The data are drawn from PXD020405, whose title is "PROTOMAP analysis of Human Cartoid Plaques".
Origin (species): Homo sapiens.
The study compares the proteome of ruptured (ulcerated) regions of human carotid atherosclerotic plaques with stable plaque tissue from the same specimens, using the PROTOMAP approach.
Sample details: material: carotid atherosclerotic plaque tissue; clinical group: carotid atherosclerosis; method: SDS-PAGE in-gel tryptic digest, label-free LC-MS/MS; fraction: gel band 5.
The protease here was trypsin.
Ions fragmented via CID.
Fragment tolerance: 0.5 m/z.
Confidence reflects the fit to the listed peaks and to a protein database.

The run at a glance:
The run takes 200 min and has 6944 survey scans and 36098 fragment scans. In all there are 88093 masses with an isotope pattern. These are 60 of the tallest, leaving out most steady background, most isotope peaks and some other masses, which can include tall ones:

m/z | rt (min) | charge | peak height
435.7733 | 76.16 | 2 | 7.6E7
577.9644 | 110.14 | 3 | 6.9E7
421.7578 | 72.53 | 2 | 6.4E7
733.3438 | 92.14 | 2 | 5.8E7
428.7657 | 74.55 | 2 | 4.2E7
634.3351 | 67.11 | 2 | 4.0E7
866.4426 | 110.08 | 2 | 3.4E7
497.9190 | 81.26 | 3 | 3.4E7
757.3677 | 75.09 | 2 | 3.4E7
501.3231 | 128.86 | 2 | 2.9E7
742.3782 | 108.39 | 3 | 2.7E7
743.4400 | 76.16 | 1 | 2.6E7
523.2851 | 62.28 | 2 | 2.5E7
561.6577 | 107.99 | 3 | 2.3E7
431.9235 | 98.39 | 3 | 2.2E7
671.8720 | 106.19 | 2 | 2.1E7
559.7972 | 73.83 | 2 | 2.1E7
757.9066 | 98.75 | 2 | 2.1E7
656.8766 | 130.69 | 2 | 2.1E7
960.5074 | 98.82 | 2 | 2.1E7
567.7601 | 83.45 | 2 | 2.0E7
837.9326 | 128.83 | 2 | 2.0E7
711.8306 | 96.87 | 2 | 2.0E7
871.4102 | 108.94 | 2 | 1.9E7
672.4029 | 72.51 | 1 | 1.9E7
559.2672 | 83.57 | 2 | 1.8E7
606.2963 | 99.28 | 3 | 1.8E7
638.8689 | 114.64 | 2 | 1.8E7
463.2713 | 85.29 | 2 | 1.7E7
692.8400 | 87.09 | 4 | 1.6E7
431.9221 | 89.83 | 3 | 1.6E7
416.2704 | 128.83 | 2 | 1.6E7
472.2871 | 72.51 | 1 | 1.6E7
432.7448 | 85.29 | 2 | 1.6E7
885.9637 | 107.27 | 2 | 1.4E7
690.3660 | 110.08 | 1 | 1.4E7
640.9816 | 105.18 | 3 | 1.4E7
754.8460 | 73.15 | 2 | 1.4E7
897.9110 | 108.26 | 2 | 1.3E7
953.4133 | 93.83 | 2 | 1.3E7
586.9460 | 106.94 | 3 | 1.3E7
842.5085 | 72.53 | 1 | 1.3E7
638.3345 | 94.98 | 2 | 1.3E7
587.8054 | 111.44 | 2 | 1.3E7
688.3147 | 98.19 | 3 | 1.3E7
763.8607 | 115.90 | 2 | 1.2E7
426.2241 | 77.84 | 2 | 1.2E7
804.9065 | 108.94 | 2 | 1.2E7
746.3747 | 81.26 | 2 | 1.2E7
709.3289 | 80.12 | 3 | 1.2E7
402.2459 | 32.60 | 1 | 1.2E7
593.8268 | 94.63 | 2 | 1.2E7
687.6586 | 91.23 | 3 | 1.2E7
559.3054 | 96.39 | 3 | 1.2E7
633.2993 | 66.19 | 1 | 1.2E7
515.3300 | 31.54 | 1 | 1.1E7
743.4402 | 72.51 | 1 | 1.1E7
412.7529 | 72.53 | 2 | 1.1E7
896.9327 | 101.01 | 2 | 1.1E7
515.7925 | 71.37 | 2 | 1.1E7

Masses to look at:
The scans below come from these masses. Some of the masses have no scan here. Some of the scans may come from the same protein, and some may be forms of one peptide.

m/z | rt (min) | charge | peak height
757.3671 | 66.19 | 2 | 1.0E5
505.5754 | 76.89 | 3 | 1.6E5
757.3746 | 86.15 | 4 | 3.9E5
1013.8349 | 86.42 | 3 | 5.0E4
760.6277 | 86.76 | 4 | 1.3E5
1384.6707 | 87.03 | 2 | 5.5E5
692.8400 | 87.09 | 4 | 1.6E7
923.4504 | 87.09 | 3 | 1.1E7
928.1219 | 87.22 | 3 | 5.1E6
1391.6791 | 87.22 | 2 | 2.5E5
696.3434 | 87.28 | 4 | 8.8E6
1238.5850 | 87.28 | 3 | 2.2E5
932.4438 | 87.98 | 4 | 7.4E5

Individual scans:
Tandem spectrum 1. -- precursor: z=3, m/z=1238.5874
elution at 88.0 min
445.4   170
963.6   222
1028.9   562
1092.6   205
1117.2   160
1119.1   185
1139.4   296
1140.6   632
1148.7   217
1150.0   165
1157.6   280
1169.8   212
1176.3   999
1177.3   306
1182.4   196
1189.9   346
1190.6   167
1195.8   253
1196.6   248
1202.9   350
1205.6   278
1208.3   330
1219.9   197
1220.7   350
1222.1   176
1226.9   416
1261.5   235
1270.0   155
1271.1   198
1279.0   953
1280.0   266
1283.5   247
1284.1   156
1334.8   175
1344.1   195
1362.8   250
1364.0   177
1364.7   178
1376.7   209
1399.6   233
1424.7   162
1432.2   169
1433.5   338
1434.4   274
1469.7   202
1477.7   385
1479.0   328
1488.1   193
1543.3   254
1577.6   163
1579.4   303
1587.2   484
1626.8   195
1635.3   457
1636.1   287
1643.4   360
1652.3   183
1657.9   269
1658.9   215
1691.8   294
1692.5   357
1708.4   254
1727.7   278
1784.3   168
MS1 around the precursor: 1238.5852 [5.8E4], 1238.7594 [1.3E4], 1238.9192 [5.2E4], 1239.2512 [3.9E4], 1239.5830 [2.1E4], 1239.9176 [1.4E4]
First choice: VAQLEAQC[+57.0215]QEPC[+57.0215]KDTVQ[+0.9840]IHDITGKDC[+57.0215]QDIANK 70% / VAQLEAQC[+57.0215]Q[+0.9840]EPC[+57.0215]KDTVQIHDITGKDC[+57.0215]QDIANK 5% / anything else 25%
Positional isomers that this scan does not fully resolve.
Peaks accounted for (first sequence): y22^2+ = 1279.0; b10-NH3 = 1140.6; y18^2+ = 1028.9; y27^2+ = 1587.2; b28^2+ = 1635.3; y13 = 1477.7; b31^3+ = 1189.9; b25^2+ = 1433.5; y29^3+ or b10-H2O = 1139.4; b29^2+ = 1691.8; b10 = 1157.6; y15 or b30^2+ = 1727.7; b14 = 1657.9; y29^2+ = 1708.4; y12 = 1362.8; b22^2+ = 1283.5; y8 = 963.6; y10 = 1148.7; b14 iso1 = 1658.9; y23^2+ = 1344.1; y25^2+ = 1488.1; b19^2+ = 1119.1; y12 iso1 = 1364.0; y23-H2O^2+ = 1334.8; y4 = 445.4; b31^2+ = 1784.3; b27^2+ = 1577.6; b25-H2O^2+ = 1424.7

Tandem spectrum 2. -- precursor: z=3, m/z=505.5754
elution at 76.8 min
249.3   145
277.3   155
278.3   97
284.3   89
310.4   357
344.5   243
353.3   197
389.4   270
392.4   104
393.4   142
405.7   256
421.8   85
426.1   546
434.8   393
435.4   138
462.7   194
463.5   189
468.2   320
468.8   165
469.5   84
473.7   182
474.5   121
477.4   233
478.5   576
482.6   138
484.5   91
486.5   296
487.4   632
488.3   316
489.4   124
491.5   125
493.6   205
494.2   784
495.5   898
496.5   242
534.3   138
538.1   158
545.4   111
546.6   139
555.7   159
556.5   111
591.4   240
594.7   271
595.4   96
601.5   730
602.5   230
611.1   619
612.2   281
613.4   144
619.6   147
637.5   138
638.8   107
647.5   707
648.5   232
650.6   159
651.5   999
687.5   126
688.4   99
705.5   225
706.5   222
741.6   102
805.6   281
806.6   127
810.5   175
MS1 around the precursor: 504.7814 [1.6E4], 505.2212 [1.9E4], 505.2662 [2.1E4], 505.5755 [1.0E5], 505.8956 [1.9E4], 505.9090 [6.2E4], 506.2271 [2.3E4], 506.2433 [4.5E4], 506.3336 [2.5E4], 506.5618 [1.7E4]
First choice: YLQEIYNSN[+0.9840]NQK 70% / YLQEIYNSNN[+0.9840]QK 15% / YLQEIYNSNNQ[+0.9840]K 5%
Positional isomers that this scan does not fully resolve.
Peaks accounted for (first sequence): b5 = 647.5; y7^2+ = 434.8; y3 = 389.4; y5 = 591.4; b5 iso1 = 648.5; y6 = 705.5; y6^2+ = 353.3; b6 = 810.5; b2 = 277.3; a2 = 249.3; b4 = 534.3; y8^2+ = 491.5

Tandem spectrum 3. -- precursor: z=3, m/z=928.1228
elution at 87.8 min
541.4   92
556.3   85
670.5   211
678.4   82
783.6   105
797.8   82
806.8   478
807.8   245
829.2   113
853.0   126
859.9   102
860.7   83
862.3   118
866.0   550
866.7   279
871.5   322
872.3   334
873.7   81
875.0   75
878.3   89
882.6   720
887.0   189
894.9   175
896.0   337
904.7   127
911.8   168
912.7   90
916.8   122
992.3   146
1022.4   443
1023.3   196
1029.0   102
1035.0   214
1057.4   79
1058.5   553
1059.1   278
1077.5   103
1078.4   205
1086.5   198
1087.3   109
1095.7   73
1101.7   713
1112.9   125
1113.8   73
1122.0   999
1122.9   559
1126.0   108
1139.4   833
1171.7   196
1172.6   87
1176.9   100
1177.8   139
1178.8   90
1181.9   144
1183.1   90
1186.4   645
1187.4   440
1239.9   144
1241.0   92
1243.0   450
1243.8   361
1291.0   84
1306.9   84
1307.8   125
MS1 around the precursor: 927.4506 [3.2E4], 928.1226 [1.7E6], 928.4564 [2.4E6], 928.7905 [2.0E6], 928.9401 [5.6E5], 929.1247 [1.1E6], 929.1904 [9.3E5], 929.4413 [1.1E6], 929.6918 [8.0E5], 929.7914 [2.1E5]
First choice: VAQLEAQC[+57.0215]QE[+14.0157]PC[+57.0215]KDTVQIHDITGK 85% / anything else 15%
Peaks accounted for: y19^2+ = 1122.0; y20^2+ = 1186.4; y14^2+ = 806.8; y21^2+ = 1243.0; y17^2+ = 1022.4; y22^3+ = 871.5; y6 = 670.5; y18^2+ = 1086.5; b10 = 1171.7; b15^2+ = 887.0; b21^2+ = 1239.9; b5 = 541.4; b10 iso1 = 1172.6; y10^2+ = 556.3; y22^2+ = 1306.9; b18^2+ = 1057.4

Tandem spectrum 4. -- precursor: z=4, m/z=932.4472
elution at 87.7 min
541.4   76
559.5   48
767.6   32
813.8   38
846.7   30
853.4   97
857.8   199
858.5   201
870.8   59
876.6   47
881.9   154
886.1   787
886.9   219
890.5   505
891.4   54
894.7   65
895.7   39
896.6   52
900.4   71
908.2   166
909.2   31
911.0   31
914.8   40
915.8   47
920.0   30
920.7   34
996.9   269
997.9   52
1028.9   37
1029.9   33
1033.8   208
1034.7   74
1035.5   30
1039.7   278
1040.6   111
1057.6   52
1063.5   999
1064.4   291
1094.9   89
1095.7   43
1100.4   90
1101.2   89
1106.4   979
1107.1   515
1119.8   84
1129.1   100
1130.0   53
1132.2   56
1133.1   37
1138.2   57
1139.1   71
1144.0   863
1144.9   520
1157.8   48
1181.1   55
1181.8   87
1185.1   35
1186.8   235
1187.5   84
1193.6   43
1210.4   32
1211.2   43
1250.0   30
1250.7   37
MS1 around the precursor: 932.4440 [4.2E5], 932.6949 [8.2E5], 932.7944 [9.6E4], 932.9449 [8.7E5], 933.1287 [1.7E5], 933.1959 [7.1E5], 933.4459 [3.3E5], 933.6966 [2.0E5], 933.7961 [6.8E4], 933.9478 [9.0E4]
First choice: no confident match

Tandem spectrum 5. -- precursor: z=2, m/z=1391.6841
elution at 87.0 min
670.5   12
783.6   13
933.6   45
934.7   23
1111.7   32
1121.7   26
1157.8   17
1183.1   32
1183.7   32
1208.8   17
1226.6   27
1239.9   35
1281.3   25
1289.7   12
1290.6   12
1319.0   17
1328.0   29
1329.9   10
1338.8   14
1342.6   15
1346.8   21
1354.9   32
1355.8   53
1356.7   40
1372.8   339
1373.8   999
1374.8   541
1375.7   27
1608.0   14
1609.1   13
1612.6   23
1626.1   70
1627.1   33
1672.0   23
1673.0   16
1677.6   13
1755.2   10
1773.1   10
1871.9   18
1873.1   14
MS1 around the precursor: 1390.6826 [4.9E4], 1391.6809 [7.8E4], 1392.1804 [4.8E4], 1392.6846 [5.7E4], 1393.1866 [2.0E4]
First choice: VAQLEAQC[+57.0215]QEPC[+71.0371]KDTVQIHDITGK 40% / anything else 60%
Peaks accounted for: y14 = 1626.1; b21^2+ = 1239.9; y14 iso1 = 1627.1; b20^2+ = 1183.1; y10 = 1111.7; y12 = 1354.9; y19^2+ = 1121.7; b14 = 1672.0; b14 iso1 = 1673.0; y7 = 783.6; y6 = 670.5

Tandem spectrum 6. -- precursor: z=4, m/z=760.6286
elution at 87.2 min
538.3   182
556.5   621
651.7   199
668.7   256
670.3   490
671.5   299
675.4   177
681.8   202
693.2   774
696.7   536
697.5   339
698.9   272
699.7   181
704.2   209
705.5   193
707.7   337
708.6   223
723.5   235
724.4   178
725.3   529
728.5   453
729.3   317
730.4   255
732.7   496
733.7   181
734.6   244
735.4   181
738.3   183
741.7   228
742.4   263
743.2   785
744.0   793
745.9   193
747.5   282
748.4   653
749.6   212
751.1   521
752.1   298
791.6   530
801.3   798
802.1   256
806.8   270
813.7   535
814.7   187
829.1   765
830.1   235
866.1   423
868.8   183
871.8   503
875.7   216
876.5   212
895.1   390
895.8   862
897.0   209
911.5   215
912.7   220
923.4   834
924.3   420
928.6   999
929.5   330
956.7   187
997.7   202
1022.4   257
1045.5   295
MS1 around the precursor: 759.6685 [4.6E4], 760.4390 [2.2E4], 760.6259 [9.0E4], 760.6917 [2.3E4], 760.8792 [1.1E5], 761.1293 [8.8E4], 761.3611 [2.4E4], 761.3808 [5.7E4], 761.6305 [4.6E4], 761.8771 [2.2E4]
First choice: EKVAQLEAQC[+57.0215]QEPC[+57.0215]KD[+14.0157]TVQIHDITGK 15% / EKVAQLEAQC[+57.0215]QEPC[+57.0215]K[+14.0157]DTVQIHDITGK 15% / EKVAQLEAQC[+57.0215]QE[+14.0157]PC[+57.0215]KDTVQIHDITGK 5% / anything else 65%
Positional isomers that this scan does not fully resolve.
Peaks accounted for (first sequence): b5 or y10^2+ = 556.5; y14^2+ = 813.7; y6 = 670.3; y8 = 911.5; b5-H2O = 538.3

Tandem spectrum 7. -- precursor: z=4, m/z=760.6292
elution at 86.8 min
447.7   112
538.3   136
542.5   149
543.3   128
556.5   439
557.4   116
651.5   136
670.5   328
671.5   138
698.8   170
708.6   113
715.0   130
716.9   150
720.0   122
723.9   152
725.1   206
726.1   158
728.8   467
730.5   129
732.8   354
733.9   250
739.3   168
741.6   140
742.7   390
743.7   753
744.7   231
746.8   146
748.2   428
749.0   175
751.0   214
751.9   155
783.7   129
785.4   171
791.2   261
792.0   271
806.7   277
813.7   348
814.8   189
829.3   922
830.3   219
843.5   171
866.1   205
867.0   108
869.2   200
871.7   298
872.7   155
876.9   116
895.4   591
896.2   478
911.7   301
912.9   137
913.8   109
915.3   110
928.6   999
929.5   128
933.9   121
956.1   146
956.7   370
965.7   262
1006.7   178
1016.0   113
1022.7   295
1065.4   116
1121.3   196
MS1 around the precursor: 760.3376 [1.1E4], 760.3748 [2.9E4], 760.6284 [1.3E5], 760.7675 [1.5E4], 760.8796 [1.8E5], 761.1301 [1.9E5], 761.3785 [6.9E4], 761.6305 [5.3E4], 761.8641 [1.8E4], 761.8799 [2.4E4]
First choice: EKVAQLEAQC[+71.0371]QEPC[+57.0215]KDTVQIHDITGK 65% / anything else 35%
Peaks accounted for: y24^3+ = 928.6; y23^3+ = 895.4; b5 = 556.5; y19^3+ = 748.2; y6 = 670.5; y8 = 911.7; y14^2+ = 806.7; b14^2+ = 843.5; y6 iso1 = 671.5; y8 iso1 = 912.9; b12^2+ = 715.0; y7 = 783.7; b18^2+ = 1065.4; b5 iso1 = 557.4

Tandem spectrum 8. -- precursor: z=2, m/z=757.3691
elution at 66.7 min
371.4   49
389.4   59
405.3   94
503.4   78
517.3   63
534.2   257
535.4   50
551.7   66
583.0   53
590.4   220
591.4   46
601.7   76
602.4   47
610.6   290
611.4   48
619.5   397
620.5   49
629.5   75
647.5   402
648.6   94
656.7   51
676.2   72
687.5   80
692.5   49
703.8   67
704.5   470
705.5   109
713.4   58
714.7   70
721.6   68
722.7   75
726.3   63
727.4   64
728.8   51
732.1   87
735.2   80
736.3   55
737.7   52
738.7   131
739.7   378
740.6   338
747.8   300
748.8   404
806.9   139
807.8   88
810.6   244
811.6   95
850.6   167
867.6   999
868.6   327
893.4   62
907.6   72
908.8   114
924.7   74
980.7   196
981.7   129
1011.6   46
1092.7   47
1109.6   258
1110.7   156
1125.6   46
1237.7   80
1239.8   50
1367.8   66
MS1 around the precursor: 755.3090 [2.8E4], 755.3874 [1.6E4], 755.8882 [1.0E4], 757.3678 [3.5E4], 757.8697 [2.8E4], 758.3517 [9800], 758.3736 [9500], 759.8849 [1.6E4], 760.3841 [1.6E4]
First choice: YLQEIYNSNNQK 99%
Peaks accounted for: y7 = 867.6; y6 = 704.5; parent-H2O^2+ = 748.8; b5 = 647.5; y10^2+ = 619.5; y7 iso1 = 868.6; y10-H2O^2+ = 610.6; y9 = 1109.6; b6 = 810.6; y5 = 590.4; y8 = 980.7; y7-NH3 = 850.6; y9 iso1 = 1110.7; y8 iso1 = 981.7; y6 iso1 = 705.5; b6 iso1 = 811.6; b3 = 405.3; b5 iso1 = 648.6; y6-NH3 = 687.5; y10 = 1237.7; y4 = 503.4; b5-H2O = 629.5; b7 = 924.7; b7-NH3 = 907.6; b11 = 1367.8; b4-NH3 = 517.3; y3 = 389.4; b10 = 1239.8; y3-H2O = 371.4; y9-NH3 = 1092.7; y5 iso1 = 591.4; b8 = 1011.6; b9 = 1125.6

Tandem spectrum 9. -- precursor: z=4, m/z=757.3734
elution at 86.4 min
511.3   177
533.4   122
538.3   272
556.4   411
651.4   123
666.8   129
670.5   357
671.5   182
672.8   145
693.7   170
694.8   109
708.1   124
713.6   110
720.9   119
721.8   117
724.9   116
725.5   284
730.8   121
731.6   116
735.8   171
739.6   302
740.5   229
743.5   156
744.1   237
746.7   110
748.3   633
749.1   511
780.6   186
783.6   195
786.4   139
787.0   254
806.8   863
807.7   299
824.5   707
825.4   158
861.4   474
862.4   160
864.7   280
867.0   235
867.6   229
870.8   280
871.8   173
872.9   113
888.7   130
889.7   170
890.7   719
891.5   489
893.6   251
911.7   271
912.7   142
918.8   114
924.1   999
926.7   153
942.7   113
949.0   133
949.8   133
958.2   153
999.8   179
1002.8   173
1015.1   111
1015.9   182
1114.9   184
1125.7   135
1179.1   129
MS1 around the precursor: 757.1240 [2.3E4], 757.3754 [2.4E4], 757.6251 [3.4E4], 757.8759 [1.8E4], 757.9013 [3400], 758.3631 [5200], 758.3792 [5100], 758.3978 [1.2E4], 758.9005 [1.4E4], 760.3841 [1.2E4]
First choice: EKVAQLEAQC[+57.0215]QEPC[+57.0215]KDTVQIHDITGK at M+1 80% / anything else 20%
Peaks accounted for: y14^2+ = 806.8; y23^3+ = 890.7; y21^3+ = 824.5; b5 = 556.4; y6 = 670.5; y8 = 911.7; y8-H2O = 893.6; y7 = 783.6; y19^2+ = 1114.9; y6 iso1 = 671.5; b16^2+ = 958.2; y8 iso1 = 912.7; b12^2+ = 708.1; y5 = 533.4; y17^2+ = 1015.1

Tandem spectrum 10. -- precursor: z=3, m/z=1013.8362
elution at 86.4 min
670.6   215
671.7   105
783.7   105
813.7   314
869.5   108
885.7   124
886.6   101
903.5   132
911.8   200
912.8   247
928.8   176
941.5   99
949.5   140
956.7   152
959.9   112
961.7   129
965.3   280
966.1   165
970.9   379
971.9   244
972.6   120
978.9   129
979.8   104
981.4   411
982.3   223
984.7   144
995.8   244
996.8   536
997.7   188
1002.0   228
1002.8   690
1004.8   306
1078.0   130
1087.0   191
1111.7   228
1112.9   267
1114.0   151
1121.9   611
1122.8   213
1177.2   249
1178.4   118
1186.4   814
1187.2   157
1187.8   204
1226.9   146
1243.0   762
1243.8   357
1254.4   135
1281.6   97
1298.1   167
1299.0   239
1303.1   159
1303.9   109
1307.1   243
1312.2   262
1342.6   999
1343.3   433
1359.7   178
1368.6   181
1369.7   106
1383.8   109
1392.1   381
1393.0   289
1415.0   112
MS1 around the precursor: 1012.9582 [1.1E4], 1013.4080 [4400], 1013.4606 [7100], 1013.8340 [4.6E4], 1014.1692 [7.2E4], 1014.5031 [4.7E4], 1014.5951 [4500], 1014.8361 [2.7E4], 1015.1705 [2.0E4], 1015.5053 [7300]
First choice: EKVAQLEAQC[+57.0215]QEPC[+57.0215]K[+14.0157]DTVQIHDITGK 50% / EKVAQLEAQC[+57.0215]QEPC[+57.0215]KD[+14.0157]TVQIHDITGK 30% / EKVAQLEAQC[+57.0215]QE[+14.0157]PC[+57.0215]KDTVQIHDITGK 5% / anything else 15%
Positional isomers that this scan does not fully resolve.
Peaks accounted for (first sequence): y23^2+ = 1342.6; y20^2+ = 1186.4; y21^2+ = 1243.0; y19^2+ = 1121.9; y24^2+ = 1392.1; y25^3+ = 970.9; y14^2+ = 813.7; y10 = 1111.7; y12 or b23^2+ = 1368.6; b21^2+ = 1254.4; b8 = 869.5

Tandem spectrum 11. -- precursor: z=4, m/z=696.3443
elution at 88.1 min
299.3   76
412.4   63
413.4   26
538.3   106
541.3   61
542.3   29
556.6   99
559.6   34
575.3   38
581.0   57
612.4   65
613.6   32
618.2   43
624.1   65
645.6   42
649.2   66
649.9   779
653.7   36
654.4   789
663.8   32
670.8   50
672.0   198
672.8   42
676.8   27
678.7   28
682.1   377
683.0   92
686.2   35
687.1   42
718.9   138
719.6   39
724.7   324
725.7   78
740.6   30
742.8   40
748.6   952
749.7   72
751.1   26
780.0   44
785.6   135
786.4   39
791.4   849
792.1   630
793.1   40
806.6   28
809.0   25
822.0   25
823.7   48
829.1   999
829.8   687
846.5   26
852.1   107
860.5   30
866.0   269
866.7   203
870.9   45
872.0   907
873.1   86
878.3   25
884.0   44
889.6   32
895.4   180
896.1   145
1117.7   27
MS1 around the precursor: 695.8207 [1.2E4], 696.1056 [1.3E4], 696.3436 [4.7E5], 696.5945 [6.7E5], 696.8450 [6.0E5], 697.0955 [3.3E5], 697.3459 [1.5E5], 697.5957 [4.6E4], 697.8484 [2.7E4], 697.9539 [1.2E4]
Same neutral mass as scan 3, in a different charge state and at about the same time. A modification may sit on another residue here, which would move the fragments between the two sites. The peaks in common include that scan's b5, y10^2+ and y14^2+.
First choice: VAQLEAQC[+71.0371]QEPC[+57.0215]KDTVQIHDITGK 85% / anything else 15%
Peaks accounted for: y21^3+ = 829.1; y20^3+ = 791.4; y17^3+ = 682.1; y18^3+ = 724.7; y23^3+ = 895.4; y14^3+ = 538.3; y10^2+ = 556.6; b3 = 299.3; b6 = 612.4; b4 = 412.4; b5 = 541.3; y15^2+ = 870.9; b5 iso1 = 542.3; y14^2+ = 806.6

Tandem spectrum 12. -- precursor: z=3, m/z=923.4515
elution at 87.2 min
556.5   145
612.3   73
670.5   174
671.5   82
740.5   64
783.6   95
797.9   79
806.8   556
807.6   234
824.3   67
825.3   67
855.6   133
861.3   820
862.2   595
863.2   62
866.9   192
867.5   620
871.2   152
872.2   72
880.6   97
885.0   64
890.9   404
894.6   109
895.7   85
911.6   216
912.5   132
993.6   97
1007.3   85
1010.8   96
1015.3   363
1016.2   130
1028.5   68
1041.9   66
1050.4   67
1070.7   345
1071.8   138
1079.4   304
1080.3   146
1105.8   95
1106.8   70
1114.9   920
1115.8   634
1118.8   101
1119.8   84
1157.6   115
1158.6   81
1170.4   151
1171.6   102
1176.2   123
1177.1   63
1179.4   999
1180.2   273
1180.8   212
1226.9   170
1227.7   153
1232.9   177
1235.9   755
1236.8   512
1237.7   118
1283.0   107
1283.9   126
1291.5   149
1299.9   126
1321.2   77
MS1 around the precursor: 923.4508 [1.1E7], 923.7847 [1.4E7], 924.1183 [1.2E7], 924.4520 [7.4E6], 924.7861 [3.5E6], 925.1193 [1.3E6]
Compared with scan 3, the neutral mass is about 14.01 Da lighter. The peaks in common include scan 3's y6, y10^2+ and y14^2+. Moved by the same mass, divided by the ion's charge: that scan's b10 to 1157.6, b18^2+ to 1050.4, b21^2+ to 1232.9, y17^2+ to 1015.3, y18^2+ to 1079.4.
First choice: VAQLEAQC[+57.0215]QEPC[+57.0215]KDTVQIHDITGK 99%
Peaks accounted for: y20^2+ = 1179.4; y19^2+ = 1114.9; y21^2+ = 1235.9; y14^2+ = 806.8; y23^3+ = 890.9; y17^2+ = 1015.3; y18^2+ = 1079.4; y8 = 911.6; b21^2+ = 1232.9; y6 = 670.5; y11 or y21-H2O^2+ = 1226.9; y15^2+ or b15-H2O^2+ = 871.2; y10^2+ = 556.5; y8 iso1 = 912.5; y22^2+ = 1299.9; b20^2+ = 1176.2; b10 = 1157.6; y8-NH3 = 894.6; b19^2+ = 1118.8; b17^2+ or y9-NH3 = 993.6; y9 = 1010.8; y7 = 783.6; y6 iso1 = 671.5; b10 iso1 = 1158.6; b6 = 612.3; b9 = 1028.5; b18^2+ = 1050.4; y21^3+ = 824.3; b7 = 740.5

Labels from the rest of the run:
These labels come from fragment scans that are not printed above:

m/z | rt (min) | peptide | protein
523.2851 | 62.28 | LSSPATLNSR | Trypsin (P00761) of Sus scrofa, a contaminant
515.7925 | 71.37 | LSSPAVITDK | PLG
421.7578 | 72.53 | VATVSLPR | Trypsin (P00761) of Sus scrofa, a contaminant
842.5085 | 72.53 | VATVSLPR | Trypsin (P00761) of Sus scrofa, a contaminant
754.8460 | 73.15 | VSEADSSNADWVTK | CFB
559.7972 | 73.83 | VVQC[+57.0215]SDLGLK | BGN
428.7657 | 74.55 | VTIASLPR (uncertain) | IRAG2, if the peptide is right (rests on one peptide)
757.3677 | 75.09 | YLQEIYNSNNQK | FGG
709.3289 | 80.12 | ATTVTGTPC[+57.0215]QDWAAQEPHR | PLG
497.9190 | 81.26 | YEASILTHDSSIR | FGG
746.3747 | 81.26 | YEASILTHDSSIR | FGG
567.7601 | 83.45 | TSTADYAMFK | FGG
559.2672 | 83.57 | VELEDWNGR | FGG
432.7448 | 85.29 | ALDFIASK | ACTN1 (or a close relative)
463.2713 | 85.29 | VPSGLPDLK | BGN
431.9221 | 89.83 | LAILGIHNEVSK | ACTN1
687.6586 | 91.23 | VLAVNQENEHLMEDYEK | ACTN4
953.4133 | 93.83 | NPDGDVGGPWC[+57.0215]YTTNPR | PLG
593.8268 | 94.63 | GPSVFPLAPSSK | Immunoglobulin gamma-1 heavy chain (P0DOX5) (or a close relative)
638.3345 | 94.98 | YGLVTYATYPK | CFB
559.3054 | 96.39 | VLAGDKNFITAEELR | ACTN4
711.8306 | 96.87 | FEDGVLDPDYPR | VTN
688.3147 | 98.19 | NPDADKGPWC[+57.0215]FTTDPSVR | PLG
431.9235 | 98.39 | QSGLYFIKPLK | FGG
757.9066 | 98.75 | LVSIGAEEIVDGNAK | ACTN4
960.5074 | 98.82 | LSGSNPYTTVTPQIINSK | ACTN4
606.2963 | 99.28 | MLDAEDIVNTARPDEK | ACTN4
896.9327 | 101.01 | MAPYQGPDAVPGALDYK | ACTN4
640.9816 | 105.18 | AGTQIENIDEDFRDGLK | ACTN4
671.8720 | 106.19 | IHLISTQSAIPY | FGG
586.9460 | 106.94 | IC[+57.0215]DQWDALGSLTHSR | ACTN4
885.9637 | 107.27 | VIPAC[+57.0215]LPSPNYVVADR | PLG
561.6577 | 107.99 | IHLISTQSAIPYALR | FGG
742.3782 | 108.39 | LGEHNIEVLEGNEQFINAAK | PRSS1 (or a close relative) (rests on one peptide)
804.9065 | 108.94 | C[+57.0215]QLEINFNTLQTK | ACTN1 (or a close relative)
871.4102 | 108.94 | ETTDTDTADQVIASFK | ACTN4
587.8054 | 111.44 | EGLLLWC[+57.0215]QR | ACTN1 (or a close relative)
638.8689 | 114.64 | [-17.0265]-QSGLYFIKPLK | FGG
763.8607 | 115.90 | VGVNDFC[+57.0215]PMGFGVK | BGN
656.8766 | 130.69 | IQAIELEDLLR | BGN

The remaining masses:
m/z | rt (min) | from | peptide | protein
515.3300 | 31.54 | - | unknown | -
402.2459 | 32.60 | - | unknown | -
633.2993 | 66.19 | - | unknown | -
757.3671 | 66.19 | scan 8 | YLQEIYNSNNQK | FGG
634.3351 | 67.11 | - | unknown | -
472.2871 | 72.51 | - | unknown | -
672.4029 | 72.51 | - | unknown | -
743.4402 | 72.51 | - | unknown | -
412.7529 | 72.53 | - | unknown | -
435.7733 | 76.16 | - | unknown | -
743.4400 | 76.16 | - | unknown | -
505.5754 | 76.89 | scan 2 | YLQEIYNSN[+0.9840]NQK (site uncertain) | FGG
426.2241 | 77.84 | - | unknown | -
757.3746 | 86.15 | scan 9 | EKVAQLEAQC[+57.0215]QEPC[+57.0215]KDTVQIHDITGK at M+1 (uncertain) | FGG, if the peptide is right
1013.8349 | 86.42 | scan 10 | EKVAQLEAQC[+57.0215]QEPC[+57.0215]K[+14.0157]DTVQIHDITGK (site uncertain) | FGG
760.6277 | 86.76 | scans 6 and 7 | EKVAQLEAQC[+71.0371]QEPC[+57.0215]KDTVQIHDITGK (uncertain) | FGG, if the peptide is right
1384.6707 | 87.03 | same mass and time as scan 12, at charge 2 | VAQLEAQC[+57.0215]QEPC[+57.0215]KDTVQIHDITGK | FGG
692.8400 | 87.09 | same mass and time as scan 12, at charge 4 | VAQLEAQC[+57.0215]QEPC[+57.0215]KDTVQIHDITGK | FGG
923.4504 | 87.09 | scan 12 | VAQLEAQC[+57.0215]QEPC[+57.0215]KDTVQIHDITGK | FGG
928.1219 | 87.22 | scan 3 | VAQLEAQC[+57.0215]QE[+14.0157]PC[+57.0215]KDTVQIHDITGK | FGG
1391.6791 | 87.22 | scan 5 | VAQLEAQC[+57.0215]QEPC[+71.0371]KDTVQIHDITGK (only a guess) | FGG, if the peptide is right
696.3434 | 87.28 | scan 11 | VAQLEAQC[+71.0371]QEPC[+57.0215]KDTVQIHDITGK | FGG
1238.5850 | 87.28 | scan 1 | VAQLEAQC[+57.0215]QEPC[+57.0215]KDTVQ[+0.9840]IHDITGKDC[+57.0215]QDIANK (uncertain) | FGG, if the peptide is right
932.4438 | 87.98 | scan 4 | unknown | -
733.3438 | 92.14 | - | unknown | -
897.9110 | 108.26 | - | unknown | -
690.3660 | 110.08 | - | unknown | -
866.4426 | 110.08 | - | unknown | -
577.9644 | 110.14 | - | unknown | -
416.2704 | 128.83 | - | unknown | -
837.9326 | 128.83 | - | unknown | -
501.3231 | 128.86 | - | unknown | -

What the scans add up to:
- Scans 2, 3, 8, 10, 11 and 12: 3 peptides of Fibrinogen gamma chain (FGG, P02679). These scans cover residues 135-146 and 152-177 of its 453 residues. Scans 1, 5, 6, 7 and 9 may belong here too.